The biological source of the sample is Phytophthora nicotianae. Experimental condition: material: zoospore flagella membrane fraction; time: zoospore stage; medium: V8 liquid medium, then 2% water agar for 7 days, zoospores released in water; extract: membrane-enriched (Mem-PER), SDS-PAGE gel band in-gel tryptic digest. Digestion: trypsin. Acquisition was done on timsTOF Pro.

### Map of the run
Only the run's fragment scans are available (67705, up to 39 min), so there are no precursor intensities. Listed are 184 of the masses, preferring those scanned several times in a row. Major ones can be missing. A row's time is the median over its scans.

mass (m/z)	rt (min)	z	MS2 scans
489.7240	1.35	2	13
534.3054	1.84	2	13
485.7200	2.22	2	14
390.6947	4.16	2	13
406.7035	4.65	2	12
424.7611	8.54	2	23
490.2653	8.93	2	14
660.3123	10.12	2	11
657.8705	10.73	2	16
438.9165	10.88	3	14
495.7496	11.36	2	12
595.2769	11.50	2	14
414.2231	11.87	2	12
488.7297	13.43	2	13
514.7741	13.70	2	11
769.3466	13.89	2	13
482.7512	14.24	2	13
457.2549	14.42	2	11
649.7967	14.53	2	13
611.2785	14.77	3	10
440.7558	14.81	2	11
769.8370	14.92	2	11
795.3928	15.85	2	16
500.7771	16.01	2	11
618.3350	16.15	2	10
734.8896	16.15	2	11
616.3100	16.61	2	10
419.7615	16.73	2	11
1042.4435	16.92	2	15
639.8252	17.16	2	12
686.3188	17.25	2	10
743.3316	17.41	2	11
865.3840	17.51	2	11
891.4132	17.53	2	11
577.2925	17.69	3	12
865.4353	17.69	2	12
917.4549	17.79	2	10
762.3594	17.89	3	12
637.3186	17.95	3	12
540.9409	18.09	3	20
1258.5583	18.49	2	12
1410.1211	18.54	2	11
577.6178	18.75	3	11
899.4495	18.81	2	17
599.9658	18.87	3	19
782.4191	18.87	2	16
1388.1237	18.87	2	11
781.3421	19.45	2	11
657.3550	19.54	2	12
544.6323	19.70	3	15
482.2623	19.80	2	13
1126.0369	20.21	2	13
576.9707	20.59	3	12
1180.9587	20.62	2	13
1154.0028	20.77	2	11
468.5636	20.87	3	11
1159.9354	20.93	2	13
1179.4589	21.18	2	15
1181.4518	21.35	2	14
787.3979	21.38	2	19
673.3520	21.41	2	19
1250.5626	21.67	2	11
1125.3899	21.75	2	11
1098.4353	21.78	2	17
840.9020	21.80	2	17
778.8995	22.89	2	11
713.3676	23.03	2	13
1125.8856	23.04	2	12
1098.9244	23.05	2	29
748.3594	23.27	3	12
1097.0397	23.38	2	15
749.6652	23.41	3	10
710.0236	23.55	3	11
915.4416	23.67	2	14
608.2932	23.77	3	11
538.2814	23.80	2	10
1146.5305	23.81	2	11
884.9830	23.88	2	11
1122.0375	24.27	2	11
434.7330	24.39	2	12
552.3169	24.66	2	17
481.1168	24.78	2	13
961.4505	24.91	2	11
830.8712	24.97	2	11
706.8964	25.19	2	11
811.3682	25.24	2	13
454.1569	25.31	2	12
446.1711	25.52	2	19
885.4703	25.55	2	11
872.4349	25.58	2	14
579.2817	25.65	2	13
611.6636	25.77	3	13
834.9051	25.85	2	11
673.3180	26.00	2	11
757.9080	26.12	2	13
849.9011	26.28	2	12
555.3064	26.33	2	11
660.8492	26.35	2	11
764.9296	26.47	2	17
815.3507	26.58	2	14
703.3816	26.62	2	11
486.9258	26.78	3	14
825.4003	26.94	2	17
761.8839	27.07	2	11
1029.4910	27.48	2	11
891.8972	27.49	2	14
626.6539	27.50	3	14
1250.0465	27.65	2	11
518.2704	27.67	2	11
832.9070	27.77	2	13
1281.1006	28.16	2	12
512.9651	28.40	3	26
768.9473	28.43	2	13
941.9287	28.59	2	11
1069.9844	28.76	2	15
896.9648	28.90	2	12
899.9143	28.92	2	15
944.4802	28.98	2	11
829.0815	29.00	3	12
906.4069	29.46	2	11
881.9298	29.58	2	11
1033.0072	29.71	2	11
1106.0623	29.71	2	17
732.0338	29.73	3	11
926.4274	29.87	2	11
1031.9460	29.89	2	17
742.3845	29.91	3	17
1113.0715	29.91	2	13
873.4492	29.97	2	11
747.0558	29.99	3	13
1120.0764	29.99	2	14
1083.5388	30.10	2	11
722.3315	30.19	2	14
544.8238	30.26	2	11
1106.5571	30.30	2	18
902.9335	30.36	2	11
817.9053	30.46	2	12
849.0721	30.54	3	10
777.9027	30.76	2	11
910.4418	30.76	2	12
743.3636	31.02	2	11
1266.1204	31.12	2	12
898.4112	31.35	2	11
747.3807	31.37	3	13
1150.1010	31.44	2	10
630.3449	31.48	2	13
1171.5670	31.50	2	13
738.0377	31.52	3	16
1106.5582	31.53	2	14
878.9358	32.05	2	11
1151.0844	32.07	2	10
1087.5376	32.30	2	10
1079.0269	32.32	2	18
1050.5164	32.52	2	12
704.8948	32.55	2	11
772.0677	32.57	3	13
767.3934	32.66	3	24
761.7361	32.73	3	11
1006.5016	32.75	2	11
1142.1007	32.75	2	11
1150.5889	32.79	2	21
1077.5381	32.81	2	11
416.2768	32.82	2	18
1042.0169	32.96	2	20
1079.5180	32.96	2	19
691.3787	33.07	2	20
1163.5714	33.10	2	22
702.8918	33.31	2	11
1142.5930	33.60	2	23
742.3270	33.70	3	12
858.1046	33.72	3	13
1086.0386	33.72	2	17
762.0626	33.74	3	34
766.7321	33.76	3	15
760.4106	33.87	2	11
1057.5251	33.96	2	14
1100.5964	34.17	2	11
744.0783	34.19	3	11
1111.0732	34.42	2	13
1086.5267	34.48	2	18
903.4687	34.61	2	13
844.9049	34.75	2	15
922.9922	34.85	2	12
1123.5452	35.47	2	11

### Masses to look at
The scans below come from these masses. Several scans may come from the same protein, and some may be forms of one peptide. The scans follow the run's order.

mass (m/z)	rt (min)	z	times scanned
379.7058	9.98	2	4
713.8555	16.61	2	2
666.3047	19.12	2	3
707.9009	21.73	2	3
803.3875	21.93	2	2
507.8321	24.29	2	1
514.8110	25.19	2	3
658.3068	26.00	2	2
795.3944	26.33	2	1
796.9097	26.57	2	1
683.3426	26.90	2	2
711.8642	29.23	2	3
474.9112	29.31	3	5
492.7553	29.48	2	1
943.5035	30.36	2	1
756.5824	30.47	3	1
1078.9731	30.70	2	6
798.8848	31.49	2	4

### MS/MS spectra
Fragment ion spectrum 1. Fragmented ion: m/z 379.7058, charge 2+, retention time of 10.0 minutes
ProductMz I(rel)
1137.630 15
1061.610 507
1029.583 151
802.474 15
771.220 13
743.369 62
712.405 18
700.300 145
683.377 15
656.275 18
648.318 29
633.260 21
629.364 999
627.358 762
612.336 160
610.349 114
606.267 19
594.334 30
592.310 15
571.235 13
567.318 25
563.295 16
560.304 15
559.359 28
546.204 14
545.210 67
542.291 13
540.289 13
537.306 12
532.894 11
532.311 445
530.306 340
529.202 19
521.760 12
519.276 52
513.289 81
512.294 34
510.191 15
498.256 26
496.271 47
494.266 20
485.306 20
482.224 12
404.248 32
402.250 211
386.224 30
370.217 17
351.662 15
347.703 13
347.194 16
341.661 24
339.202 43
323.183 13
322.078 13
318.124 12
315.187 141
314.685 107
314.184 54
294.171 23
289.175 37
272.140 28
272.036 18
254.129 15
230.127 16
Peptide candidates: no confident match

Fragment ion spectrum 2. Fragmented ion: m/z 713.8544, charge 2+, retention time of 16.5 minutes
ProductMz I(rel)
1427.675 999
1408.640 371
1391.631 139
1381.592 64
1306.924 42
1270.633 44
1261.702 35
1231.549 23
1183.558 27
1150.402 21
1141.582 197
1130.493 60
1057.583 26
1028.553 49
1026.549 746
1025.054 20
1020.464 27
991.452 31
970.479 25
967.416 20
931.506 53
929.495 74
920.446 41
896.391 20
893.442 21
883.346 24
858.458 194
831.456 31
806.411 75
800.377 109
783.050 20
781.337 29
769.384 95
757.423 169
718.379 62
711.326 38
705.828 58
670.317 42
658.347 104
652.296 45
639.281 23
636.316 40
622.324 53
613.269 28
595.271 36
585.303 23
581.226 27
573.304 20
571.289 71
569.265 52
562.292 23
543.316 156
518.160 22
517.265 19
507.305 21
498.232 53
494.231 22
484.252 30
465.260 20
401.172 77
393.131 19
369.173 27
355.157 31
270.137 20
Peptide candidates:
* GVEDPATVDPTTPK [99%]
Source protein: Major Facilitator Superfamily (MFS) (AM587_10001340, W2JDY4)
Assigned peaks: b4 401.17; y9^2 465.26; b5 498.23; y5 543.32; y11-H2O^2 562.29; b6 569.27; y11^2 571.29; b7-H2O 652.30; y6 658.35; b7 670.32; y7 757.42; b8 769.38; y8 858.46; y9 929.50; y10 1026.55; y11 1141.58; b12 1183.56; y12 1270.63

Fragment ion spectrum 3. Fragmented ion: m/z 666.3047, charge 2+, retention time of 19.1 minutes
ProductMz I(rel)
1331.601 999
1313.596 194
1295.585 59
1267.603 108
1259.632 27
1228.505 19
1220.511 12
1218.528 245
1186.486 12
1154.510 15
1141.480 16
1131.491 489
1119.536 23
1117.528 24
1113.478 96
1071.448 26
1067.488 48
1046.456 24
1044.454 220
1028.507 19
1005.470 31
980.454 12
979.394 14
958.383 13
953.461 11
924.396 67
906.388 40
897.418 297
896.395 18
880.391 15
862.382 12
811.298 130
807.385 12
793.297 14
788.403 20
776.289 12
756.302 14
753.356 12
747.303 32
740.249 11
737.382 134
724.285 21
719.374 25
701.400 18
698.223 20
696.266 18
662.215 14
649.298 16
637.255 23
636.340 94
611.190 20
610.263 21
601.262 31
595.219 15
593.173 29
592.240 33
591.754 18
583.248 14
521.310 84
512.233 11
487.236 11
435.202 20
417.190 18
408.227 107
Peptide candidates:
* LSSM(ox)C(cam)TDIFNK [99%]
Source protein: Major Facilitator Superfamily (MFS) (AM587_10001340, W2JDY4)
Assigned peaks: y3 408.23; y4 521.31; b5 595.22; y5 636.34; b6 696.27; y6-H2O 719.37; y6 737.38; b7-CH4SO 747.30; b7-H2O 793.30; b7 811.30; y7-NH3 880.39; a8 896.40; y7 897.42; b8 924.40; y8-CH4SO 980.45; y8 1044.45; y9-CH4SO 1067.49; b9 1071.45; y9-H2O 1113.48; y9 1131.49; y10 1218.53; p 1331.60

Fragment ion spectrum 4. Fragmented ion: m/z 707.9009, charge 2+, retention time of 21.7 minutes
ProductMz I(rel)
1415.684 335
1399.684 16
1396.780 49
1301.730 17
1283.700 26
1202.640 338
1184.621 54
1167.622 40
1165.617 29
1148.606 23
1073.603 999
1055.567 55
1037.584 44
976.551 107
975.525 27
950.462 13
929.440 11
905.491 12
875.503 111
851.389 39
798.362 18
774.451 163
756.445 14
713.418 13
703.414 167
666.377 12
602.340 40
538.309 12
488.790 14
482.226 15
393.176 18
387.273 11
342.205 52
Peptide candidates:
* IVEPTTATNTLVR [99%]
Source protein: Major Facilitator Superfamily (MFS) (AM587_10001340, W2JDY4)
Assigned peaks: b3 342.21; y3 387.27; y6 703.41; y7-H2O 756.45; y7 774.45; y8 875.50; y9 976.55; y10 1073.60; y11-H2O 1184.62; y11 1202.64; y12-H2O 1283.70; y12 1301.73

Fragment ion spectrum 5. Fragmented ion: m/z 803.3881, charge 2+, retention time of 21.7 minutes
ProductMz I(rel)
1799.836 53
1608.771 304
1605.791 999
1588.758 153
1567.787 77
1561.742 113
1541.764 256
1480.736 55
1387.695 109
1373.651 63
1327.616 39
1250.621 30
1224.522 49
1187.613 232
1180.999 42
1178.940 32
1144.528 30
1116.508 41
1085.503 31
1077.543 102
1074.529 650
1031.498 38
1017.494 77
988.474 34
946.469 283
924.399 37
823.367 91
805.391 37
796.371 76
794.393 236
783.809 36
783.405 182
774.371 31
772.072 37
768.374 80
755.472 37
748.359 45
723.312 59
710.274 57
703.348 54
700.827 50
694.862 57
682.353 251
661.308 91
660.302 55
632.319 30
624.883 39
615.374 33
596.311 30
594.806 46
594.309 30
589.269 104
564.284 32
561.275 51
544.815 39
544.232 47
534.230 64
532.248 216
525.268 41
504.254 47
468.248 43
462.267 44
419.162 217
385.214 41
Peptide candidates:
* AM(ox)AEIGAYTGYSTVR [99%]
Source protein: catechol O-methyltransferase (L915_20013, W2FSF8)
Assigned peaks: b4 419.16; y4 462.27; b5-CH4SO 468.25; a5 504.25; b6-CH4SO 525.27; b5 532.25; a6 561.28; b6 589.27; y11^2 594.31; b7-CH4SO 596.31; b7 660.30; y6 682.35; y7 783.41; b8 823.37; y8 946.47; y10 1074.53; y11 1187.61; y13 1387.70

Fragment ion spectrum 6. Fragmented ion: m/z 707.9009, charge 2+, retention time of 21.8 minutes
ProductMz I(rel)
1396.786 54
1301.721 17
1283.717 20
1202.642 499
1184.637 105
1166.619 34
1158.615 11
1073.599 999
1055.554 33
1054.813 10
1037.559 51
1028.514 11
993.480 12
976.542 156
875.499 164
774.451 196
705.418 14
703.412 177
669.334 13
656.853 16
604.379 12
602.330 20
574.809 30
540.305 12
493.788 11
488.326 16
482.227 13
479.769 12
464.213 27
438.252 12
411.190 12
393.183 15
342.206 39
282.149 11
Same precursor as scan 4 and at about the same time. Shared peaks include scan 4's b3, y6, y7, y8, y9, y10, y11 and y12.
Peptide candidates:
* IVEPTTATNTLVR [99%]
Source protein: Major Facilitator Superfamily (MFS) (AM587_10001340, W2JDY4)
Assigned peaks: b3 342.21; y8^2 438.25; y9-H2O^2 479.77; y4 488.33; b5 540.31; y6 703.41; y7 774.45; y8 875.50; y9 976.54; y10 1073.60; y11-H2O 1184.64; y11 1202.64; y12 1301.72

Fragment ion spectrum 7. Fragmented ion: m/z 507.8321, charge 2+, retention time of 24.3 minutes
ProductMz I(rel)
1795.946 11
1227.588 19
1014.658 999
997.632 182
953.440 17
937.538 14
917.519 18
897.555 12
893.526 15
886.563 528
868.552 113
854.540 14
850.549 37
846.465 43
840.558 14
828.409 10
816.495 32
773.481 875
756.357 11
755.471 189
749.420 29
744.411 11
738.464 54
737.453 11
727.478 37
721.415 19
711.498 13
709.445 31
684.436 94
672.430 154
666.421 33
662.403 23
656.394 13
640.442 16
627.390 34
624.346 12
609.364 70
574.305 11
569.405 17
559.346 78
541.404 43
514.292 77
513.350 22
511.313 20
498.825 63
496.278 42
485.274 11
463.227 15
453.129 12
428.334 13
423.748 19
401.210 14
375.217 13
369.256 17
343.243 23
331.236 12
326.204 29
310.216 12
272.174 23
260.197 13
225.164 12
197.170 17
Peptide candidates:
* KLTLIDAIK [99%]
Source protein: Major Facilitator Superfamily (MFS) (AM587_10001340, W2JDY4)
Assigned peaks: b2-NH3 225.16; y2 260.20; b3-NH3 326.20; y3 331.24; p-H2O^2 498.83; y5 559.35; b5 569.41; b6-H2O 666.42; y6 672.43; b6 684.44; a7 727.48; b7-H2O 737.45; b7 755.47; y7 773.48; a8 840.56; b8-H2O 850.55; b8 868.55; y8 886.56; p 1014.66

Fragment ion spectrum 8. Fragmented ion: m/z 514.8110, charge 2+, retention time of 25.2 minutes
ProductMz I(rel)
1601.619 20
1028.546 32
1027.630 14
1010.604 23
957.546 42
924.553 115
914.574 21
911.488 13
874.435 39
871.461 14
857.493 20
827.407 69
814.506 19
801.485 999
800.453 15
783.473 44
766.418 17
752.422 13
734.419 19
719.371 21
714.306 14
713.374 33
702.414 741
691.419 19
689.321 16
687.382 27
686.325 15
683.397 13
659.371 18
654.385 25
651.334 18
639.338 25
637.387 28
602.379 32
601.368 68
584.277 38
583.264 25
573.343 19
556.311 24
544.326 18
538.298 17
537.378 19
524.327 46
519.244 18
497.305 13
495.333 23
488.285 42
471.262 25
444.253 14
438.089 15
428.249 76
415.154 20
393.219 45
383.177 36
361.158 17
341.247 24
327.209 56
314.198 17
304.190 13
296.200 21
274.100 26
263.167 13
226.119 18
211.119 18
Peptide candidates:
* NLVTLNLNK [99%]
Source protein: Ankyrin repeat-containing protein kinase A (AM587_10002879, A0A0W8D557)
Assigned peaks: b3 327.21; b4 428.25; y4-NH3 471.26; y4 488.29; y5 601.37; y6 702.41; y7-H2O 783.47; y7 801.49; y8 914.57

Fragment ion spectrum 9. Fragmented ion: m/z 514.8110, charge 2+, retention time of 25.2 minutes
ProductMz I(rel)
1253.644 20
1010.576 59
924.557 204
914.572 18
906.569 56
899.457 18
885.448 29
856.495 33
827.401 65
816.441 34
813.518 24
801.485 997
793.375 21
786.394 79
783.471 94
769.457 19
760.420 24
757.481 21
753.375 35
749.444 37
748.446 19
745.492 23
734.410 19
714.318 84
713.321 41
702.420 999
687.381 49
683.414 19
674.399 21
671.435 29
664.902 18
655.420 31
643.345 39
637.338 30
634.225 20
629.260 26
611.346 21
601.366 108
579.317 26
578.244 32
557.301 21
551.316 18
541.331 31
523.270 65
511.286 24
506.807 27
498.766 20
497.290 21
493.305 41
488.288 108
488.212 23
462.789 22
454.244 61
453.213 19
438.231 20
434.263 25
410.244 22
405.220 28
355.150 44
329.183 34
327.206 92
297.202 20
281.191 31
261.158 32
The same precursor as scan 8 and at about the same time. Shared peaks include that scan's b3, y4, y5, y6, y7 and y8.
Peptide candidates:
* NLVTLNLNK [99%]
Source protein: Ankyrin repeat-containing protein kinase A (AM587_10002879, A0A0W8D557)
Assigned peaks: y2 261.16; b3 327.21; int(TLN) 329.18; b4-H2O 410.24; y4 488.29; b5 541.33; y5 601.37; y6 702.42; y7-H2O 783.47; y7 801.49; y8 914.57

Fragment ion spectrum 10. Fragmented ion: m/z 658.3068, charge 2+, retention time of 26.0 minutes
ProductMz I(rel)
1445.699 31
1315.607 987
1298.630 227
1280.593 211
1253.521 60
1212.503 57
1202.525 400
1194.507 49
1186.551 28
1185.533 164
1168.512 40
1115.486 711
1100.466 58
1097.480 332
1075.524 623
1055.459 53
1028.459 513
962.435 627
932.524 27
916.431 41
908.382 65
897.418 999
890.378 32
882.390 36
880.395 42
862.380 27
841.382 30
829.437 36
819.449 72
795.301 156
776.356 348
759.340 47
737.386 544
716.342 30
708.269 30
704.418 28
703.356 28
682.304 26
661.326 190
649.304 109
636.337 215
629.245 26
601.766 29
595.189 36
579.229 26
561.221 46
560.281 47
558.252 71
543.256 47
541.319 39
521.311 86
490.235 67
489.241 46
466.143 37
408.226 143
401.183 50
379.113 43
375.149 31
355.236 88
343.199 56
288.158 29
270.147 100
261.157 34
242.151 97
Relative to scan 3, this peptide measures about 16.00 Da lighter. The peaks in common include scan 3's y3, y4, y5, y6 and y7. Moved by the same mass: scan 3's b5 to 579.23, b7 to 795.30, b8 to 908.38, b9 to 1055.46, y8 to 1028.46.
Peptide candidates:
* LSSMC(cam)TDIFNK [99%]
Source protein: Major Facilitator Superfamily (MFS) (AM587_10001340, W2JDY4)
Assigned peaks: y2 261.16; b3-H2O 270.15; b3 288.16; int(SMC(cam)) 379.11; b4-H2O 401.18; y3 408.23; int(SSMC(cam)) 466.14; int(DIFN) 490.24; y4 521.31; y9^2 558.25; b5-H2O 561.22; b5 579.23; y10^2 601.77; y5 636.34; p-H2O^2 649.30; y6 737.39; b7 795.30; y7-NH3 880.40; b8-H2O 890.38; y7 897.42; b8 908.38; y8 1028.46; b9 1055.46; y9-H2O 1097.48; y9 1115.49; y10 1202.53; p 1315.61
Looks chimeric with: LQIWDTAGQER, charge 2, m/z 658.84; its peaks: b2 242.15; b3 355.24; y4 489.24; b4 541.32; y5 560.28; y6 661.33; y7 776.36; y8 962.44; y9 1075.52

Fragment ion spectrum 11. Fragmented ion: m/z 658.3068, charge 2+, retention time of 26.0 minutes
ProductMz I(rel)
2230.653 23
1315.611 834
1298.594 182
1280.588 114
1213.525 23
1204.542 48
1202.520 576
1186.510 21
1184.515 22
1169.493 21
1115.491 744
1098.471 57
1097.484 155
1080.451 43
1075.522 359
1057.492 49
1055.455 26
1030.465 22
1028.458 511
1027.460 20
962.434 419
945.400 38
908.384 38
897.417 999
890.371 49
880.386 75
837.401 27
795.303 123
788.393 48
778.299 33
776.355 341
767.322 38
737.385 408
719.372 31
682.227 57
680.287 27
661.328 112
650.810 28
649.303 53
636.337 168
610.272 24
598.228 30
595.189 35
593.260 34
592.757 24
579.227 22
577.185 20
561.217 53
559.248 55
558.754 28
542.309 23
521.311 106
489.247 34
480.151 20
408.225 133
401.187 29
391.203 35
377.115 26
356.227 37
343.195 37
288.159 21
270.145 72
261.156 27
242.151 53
The same precursor as scan 10 and at about the same time. The peaks in common include that scan's y3, y4, y5, y6, y7, y8, y9 and y10.
Peptide candidates:
* LSSMC(cam)TDIFNK [99%]
Source protein: Major Facilitator Superfamily (MFS) (AM587_10001340, W2JDY4)
Assigned peaks: y2 261.16; b3-H2O 270.15; b3 288.16; int(C(cam)TD) 377.12; y3-NH3 391.20; b4-H2O 401.19; y3 408.23; y4 521.31; b5-H2O 561.22; b5 579.23; y10-H2O^2 592.76; y10-H2O^2 isotope 593.26; y5 636.34; p-H2O^2 649.30; y6-H2O 719.37; y6 737.39; b7 795.30; y7-NH3 880.39; b8-H2O 890.37; y7 897.42; b8 908.38; a9 1027.46; y8 1028.46; b9 1055.46; y9-H2O 1097.48; y9-NH3 1098.47; y9 1115.49; b10 1169.49; y10-H2O 1184.52; y10 1202.52; p 1315.61
Looks chimeric with: LQIWDTAGQER, charge 2, m/z 658.84; its peaks: b2 242.15; y6 661.33; y7 776.36; y8 962.43; y9 1075.52

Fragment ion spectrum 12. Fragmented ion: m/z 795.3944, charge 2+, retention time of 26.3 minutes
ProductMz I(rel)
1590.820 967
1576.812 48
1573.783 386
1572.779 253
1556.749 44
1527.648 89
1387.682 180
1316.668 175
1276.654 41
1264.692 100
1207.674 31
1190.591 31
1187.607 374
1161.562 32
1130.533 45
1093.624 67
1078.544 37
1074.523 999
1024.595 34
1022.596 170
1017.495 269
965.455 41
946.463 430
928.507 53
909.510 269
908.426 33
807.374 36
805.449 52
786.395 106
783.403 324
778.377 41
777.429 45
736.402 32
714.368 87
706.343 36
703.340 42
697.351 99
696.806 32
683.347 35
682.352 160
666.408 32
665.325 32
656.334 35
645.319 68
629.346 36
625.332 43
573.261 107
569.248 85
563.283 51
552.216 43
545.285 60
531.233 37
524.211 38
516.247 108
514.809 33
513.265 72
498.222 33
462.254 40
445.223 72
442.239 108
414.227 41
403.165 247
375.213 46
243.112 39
Relative to scan 5, this peptide measures about 15.99 Da lighter. The peaks in common include that scan's y6, y7, y8, y10, y11 and y13. Moved by the same mass: that scan's b4 to 403.17, b8 to 807.37.
Peptide candidates:
* AMAEIGAYTGYSTVR [99%]
Source protein: catechol O-methyltransferase (L915_20013, W2FSF8)
Assigned peaks: b4 403.17; b5 516.25; b6 573.26; y5 625.33; y6-NH3 665.33; y6 682.35; y7 783.40; p-H2O^2 786.40; b8 807.37; b9 908.43; y8 946.46; b10 965.46; y9 1017.50; y10 1074.52; y11 1187.61; y12 1316.67; y13 1387.68

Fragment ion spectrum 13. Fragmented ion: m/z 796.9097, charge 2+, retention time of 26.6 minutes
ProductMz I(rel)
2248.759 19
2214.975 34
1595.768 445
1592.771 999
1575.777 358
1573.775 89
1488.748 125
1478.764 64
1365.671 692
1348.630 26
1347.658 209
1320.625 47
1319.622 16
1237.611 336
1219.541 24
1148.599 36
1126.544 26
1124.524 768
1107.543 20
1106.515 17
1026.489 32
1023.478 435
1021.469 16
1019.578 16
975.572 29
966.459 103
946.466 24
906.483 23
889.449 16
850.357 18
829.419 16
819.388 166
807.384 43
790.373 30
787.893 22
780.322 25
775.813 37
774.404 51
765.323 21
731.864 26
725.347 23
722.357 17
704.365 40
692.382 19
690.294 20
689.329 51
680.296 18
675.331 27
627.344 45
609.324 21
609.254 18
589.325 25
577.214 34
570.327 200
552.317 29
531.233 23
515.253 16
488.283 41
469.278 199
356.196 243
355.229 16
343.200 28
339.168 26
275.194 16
Peptide candidates:
* NIQITGFDDTNVQK [90%]
Source protein: Ankyrin repeat-containing protein kinase A (AM587_10002879, A0A0W8D557)
Assigned peaks: b3-NH3 339.17; int(QIT) 343.20; b3 356.20; b4 469.28; y4 488.28; b5-H2O 552.32; b5 570.33; y5 589.33; b6-H2O 609.32; b6 627.34; y6 704.37; b7 774.40; p-H2O^2 787.89; y7 819.39; b8 889.45; y8 966.46; y9 1023.48; y10-H2O 1106.52; y10 1124.52; b11 1219.54; y11 1237.61; y12-H2O 1347.66; y12-NH3 1348.63; y12 1365.67; y13 1478.76

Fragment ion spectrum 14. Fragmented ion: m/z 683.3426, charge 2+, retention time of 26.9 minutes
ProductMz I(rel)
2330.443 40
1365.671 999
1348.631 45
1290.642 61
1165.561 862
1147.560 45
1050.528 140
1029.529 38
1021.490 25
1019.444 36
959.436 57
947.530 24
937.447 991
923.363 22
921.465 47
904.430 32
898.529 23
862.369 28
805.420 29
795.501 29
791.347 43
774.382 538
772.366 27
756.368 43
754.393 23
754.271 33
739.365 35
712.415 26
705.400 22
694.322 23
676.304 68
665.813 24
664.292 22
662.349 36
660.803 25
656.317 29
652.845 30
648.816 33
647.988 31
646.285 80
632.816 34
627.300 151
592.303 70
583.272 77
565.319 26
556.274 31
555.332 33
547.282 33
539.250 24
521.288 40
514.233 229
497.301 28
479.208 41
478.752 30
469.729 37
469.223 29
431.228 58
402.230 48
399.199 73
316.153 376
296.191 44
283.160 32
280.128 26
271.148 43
Peptide candidates:
* TVDIYFIDHDK [99%]
Source protein: catechol O-methyltransferase (L915_20013, W2FSF8)
Assigned peaks: b3 316.15; y3 399.20; y7^2 469.22; y4 514.23; int(DIYF) 539.25; y9^2 583.27; b5 592.30; y5 627.30; y10^2 632.82; b6 739.37; y6-H2O 756.37; y6 774.38; y7 937.45; y8 1050.53; y9-H2O 1147.56; y9 1165.56; p 1365.67

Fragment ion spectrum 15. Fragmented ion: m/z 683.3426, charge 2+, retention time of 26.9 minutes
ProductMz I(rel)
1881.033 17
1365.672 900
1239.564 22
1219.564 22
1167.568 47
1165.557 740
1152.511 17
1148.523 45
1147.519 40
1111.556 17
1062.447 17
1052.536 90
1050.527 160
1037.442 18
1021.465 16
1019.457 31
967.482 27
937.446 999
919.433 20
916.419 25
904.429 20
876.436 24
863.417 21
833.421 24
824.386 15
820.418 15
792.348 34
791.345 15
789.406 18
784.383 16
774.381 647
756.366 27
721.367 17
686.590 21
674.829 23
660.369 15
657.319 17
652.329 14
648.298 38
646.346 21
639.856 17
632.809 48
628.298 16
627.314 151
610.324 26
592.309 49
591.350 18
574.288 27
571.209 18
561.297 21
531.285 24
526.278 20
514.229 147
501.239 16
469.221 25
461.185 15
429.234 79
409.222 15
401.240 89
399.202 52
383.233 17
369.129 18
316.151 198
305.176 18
Same precursor as scan 14 and at about the same time. The peaks in common include scan 14's y4, y5, y6, y7, y7^2, y8, y9 and y10^2.
Peptide candidates:
* TVDIYFIDHDK [99%]
Source protein: catechol O-methyltransferase (L915_20013, W2FSF8)
Assigned peaks: b3 316.15; y3 399.20; a4 401.24; b4 429.23; y7^2 469.22; y4 514.23; b5-H2O 574.29; b5 592.31; y5 627.31; y10^2 632.81; p-NH3^2 674.83; b6-H2O 721.37; y6-H2O 756.37; y6 774.38; y7-H2O 919.43; y7 937.45; b8 967.48; y8 1050.53; y9-NH3 1148.52; y9 1165.56; b10 1219.56; p 1365.67

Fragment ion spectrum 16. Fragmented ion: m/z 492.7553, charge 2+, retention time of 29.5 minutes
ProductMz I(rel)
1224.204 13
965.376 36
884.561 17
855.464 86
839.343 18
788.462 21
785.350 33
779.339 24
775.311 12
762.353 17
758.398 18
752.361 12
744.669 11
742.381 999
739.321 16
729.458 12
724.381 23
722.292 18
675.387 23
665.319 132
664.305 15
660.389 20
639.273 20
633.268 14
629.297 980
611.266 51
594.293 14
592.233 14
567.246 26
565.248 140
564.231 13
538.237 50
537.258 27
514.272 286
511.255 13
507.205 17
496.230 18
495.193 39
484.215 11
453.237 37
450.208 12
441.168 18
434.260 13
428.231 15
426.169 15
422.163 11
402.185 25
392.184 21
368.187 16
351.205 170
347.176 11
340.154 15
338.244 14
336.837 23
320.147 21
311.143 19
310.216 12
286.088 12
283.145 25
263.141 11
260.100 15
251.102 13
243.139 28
Peptide candidates:
* ELIDYFGK [99%]
Source protein: Protein kinase domain-containing protein (AM587_10000589, A0A0W8DW68)
Assigned peaks: b2 243.14; int(YF-CO) 283.15; int(YF) 311.14; y3 351.21; int(IDY) 392.18; int(DYF) 426.17; b4-H2O 453.24; y4 514.27; y5 629.30; y6 742.38; y7 855.46

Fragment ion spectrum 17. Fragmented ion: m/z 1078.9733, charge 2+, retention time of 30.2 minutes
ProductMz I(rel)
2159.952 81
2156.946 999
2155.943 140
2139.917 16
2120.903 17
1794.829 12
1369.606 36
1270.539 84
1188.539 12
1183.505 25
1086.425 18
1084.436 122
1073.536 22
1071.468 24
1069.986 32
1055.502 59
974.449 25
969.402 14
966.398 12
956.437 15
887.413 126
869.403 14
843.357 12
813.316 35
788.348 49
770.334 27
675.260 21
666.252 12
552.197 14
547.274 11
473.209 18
Peptide candidates:
* SADQASDIVSVN(deam)GVFNC(cam)C(cam)GR [90%]
Source protein: Major Facilitator Superfamily (MFS) (AM587_10001340, W2JDY4)
Assigned peaks: b5 473.21; y4 552.20; y5 666.25; b7 675.26; b8-H2O 770.33; b8 788.35; y6 813.32; b9-H2O 869.40; b9 887.41; b10-H2O 956.44; y8 969.40; b10 974.45; b11-H2O 1055.50; p-H2O^2 1069.99; y9 1084.44; y10 1183.51; b12 1188.54; y11 1270.54; y12 1369.61; p 2156.95

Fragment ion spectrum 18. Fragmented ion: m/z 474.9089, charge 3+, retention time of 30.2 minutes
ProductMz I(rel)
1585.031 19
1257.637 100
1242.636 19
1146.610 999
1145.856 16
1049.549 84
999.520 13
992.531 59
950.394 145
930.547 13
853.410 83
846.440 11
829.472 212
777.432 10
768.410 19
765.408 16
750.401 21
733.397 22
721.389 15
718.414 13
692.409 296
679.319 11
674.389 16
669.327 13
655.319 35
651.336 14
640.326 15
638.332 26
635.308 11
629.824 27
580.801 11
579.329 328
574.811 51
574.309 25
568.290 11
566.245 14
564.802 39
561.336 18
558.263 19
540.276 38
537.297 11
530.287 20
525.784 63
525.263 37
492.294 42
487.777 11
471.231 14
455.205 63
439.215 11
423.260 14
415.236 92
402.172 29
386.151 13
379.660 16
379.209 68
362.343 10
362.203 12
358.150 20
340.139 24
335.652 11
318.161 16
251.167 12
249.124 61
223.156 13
Peptide candidates:
* FEPGYHLSIFGR [99%]
Source protein: Major Facilitator Superfamily (MFS) (AM587_10001340, W2JDY4)
Assigned peaks: a2 249.12; int(GYH) 358.15; y3 379.21; y7^2 415.24; int(PGYH) 455.21; y4 492.29; y10-H2O^2 564.80; int(PGYHL) 568.29; y5 579.33; y11-NH3^2 629.82; y11^2 638.33; int(PGYHLS) 655.32; y6-H2O 674.39; y6 692.41; y7 829.47; y8 992.53; y9 1049.55; y10 1146.61; y11-H2O 1257.64

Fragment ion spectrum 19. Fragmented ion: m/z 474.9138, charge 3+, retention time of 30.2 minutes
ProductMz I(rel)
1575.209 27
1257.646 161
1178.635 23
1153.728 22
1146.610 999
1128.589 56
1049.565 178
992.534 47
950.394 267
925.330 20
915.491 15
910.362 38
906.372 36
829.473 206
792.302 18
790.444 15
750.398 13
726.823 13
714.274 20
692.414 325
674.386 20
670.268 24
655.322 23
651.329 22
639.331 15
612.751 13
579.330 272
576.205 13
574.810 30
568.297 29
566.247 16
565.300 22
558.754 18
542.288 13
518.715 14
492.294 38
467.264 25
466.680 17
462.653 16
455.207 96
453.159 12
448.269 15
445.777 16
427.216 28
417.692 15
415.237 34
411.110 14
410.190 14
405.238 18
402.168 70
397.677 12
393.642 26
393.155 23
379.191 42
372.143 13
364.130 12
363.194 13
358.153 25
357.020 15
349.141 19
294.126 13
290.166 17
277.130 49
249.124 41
The same precursor as scan 18 and at about the same time. The peaks in common include that scan's y4, y5, y6, y7, y7^2, y8, y9 and y10.
Peptide candidates:
* FEPGYHLSIFGR [99%]
Source protein: Major Facilitator Superfamily (MFS) (AM587_10001340, W2JDY4)
Assigned peaks: a2 249.12; y5^2 290.17; int(GYH) 358.15; y7^2 415.24; int(PGYH) 455.21; y4 492.29; y10-NH3^2 565.30; y5 579.33; int(PGYHLS) 655.32; y6 692.41; y7 829.47; y8 992.53; y9 1049.57; y10-H2O 1128.59; y10 1146.61; y11-H2O 1257.65

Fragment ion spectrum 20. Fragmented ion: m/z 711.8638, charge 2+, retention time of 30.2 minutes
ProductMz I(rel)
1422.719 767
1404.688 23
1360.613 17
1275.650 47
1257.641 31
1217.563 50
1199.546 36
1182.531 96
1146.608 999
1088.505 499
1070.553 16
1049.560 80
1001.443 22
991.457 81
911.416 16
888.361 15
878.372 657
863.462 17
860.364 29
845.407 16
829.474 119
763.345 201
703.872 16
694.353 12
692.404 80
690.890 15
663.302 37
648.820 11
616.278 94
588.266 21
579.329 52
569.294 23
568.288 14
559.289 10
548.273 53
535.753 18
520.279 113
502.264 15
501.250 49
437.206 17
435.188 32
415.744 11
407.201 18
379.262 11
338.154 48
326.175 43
Same neutral mass as scan 19, at another charge and at about the same time. The peaks in common include that scan's y5, y6, y7, y9 and y10.
Peptide candidates:
* FEPGYHLSIFGR [99%]
Source protein: Major Facilitator Superfamily (MFS) (AM587_10001340, W2JDY4)
Assigned peaks: int(YHLS) 501.25; int(PGYHL) 568.29; y5 579.33; y6 692.40; y7 829.47; y9 1049.56; y10 1146.61; y11-H2O 1257.64; y11 1275.65; p 1422.72

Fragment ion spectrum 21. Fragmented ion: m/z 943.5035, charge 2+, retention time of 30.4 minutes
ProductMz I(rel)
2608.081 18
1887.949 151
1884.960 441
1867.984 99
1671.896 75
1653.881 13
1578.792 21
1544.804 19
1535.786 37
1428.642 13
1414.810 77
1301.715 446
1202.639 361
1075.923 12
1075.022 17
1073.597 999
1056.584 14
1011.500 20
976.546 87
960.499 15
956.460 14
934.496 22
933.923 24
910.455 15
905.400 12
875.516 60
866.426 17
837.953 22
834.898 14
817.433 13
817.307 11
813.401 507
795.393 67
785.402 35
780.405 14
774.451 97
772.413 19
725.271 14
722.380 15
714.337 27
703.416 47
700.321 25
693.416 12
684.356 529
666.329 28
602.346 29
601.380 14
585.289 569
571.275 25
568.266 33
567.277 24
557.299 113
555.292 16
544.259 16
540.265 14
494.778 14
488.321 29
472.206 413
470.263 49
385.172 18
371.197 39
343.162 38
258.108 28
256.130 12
Compared with scan 4, this peptide measures about 471.21 Da heavier. The peaks in common include scan 4's y6, y7, y9, y10, y11 and y12. Moved by the same mass: that scan's b3 to 813.40 (b7 here).
Peptide candidates:
* DVQEIVEPTTATNTLVR [99%]
Source protein: Major Facilitator Superfamily (MFS) (AM587_10001340, W2JDY4)
Assigned peaks: int(QE) 258.11; b3 343.16; int(VQEI) 470.26; b4 472.21; y4 488.32; b5-H2O 567.28; b5-NH3 568.27; b5 585.29; b6 684.36; y6 703.42; y7 774.45; a7 785.40; b7-H2O 795.39; b7 813.40; b8 910.46; p-H2O^2 934.50; y9 976.55; b9 1011.50; y10 1073.60; y11 1202.64; y12 1301.72; y15-H2O 1653.88; y15 1671.90

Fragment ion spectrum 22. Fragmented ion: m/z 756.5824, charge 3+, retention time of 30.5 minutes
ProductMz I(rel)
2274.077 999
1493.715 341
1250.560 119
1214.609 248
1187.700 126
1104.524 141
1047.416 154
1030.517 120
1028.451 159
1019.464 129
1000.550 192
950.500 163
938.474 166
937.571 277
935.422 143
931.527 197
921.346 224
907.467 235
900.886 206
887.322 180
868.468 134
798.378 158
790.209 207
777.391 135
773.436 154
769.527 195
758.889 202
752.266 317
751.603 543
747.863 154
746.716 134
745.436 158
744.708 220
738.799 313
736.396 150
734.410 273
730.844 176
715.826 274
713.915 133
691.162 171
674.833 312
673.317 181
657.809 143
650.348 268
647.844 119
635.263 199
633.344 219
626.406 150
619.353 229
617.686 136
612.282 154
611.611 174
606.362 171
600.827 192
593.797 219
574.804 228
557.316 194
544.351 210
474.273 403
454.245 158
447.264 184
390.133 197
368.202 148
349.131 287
Peptide candidates: no peptide assigned

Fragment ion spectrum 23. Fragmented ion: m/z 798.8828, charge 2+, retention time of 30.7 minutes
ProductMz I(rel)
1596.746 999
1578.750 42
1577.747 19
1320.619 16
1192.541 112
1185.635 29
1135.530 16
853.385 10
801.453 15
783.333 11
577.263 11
Peptide candidates:
* (ac)-SFKPELFEDEEGK [90%]
Source protein: GRAM domain-containing protein (AM587_10009674, W2N7C7)
Assigned peaks: b9 1135.53; y10 1192.54; y11 1320.62; p 1596.75

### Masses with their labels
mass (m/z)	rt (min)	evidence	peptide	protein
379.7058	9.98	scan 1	unknown	-
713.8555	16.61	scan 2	GVEDPATVDPTTPK	Major Facilitator Superfamily (MFS) (W2JDY4)
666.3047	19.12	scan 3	LSSM(ox)C(cam)TDIFNK	Major Facilitator Superfamily (MFS) (W2JDY4)
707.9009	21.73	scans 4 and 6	IVEPTTATNTLVR	Major Facilitator Superfamily (MFS) (W2JDY4)
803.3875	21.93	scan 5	AM(ox)AEIGAYTGYSTVR	catechol O-methyltransferase (W2FSF8)
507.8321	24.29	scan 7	KLTLIDAIK	Major Facilitator Superfamily (MFS) (W2JDY4)
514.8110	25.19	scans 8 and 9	NLVTLNLNK	Ankyrin repeat-containing protein kinase A (A0A0W8D557)
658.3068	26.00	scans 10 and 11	LSSMC(cam)TDIFNK	Major Facilitator Superfamily (MFS) (W2JDY4)
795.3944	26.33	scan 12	AMAEIGAYTGYSTVR	catechol O-methyltransferase (W2FSF8)
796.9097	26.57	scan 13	NIQITGFDDTNVQK	Ankyrin repeat-containing protein kinase A (A0A0W8D557)
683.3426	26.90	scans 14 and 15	TVDIYFIDHDK	catechol O-methyltransferase (W2FSF8)
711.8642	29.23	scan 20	FEPGYHLSIFGR	Major Facilitator Superfamily (MFS) (W2JDY4)
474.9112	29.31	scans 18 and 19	FEPGYHLSIFGR	Major Facilitator Superfamily (MFS) (W2JDY4)
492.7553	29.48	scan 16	ELIDYFGK	Protein kinase domain-containing protein (A0A0W8DW68)
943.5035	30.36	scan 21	DVQEIVEPTTATNTLVR	Major Facilitator Superfamily (MFS) (W2JDY4)
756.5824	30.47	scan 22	unknown	-
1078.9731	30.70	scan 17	SADQASDIVSVN(deam)GVFNC(cam)C(cam)GR	Major Facilitator Superfamily (MFS) (W2JDY4)
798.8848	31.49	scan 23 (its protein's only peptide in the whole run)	(ac)-SFKPELFEDEEGK	GRAM domain-containing protein (W2N7C7) (rests on one peptide)

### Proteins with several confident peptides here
- Scans 2, 3, 4, 6, 7, 10, 11, 17, 18, 19, 20 and 21: 7 peptides of Major Facilitator Superfamily (MFS) (AM587_10001340, W2JDY4). These scans cover residues 2-15, 299-324, 349-379 and 531-542 of its 563 residues.
- Scans 5, 12, 14 and 15: 2 peptides of catechol O-methyltransferase (L915_20013, W2FSF8). These scans cover residues 109-123 and 185-195 of its 266 residues.
- Scans 8, 9 and 13: 2 peptides of Ankyrin repeat-containing protein kinase A (AM587_10002879, A0A0W8D557). These scans cover residues 134-147 and 190-198 of its 1075 residues.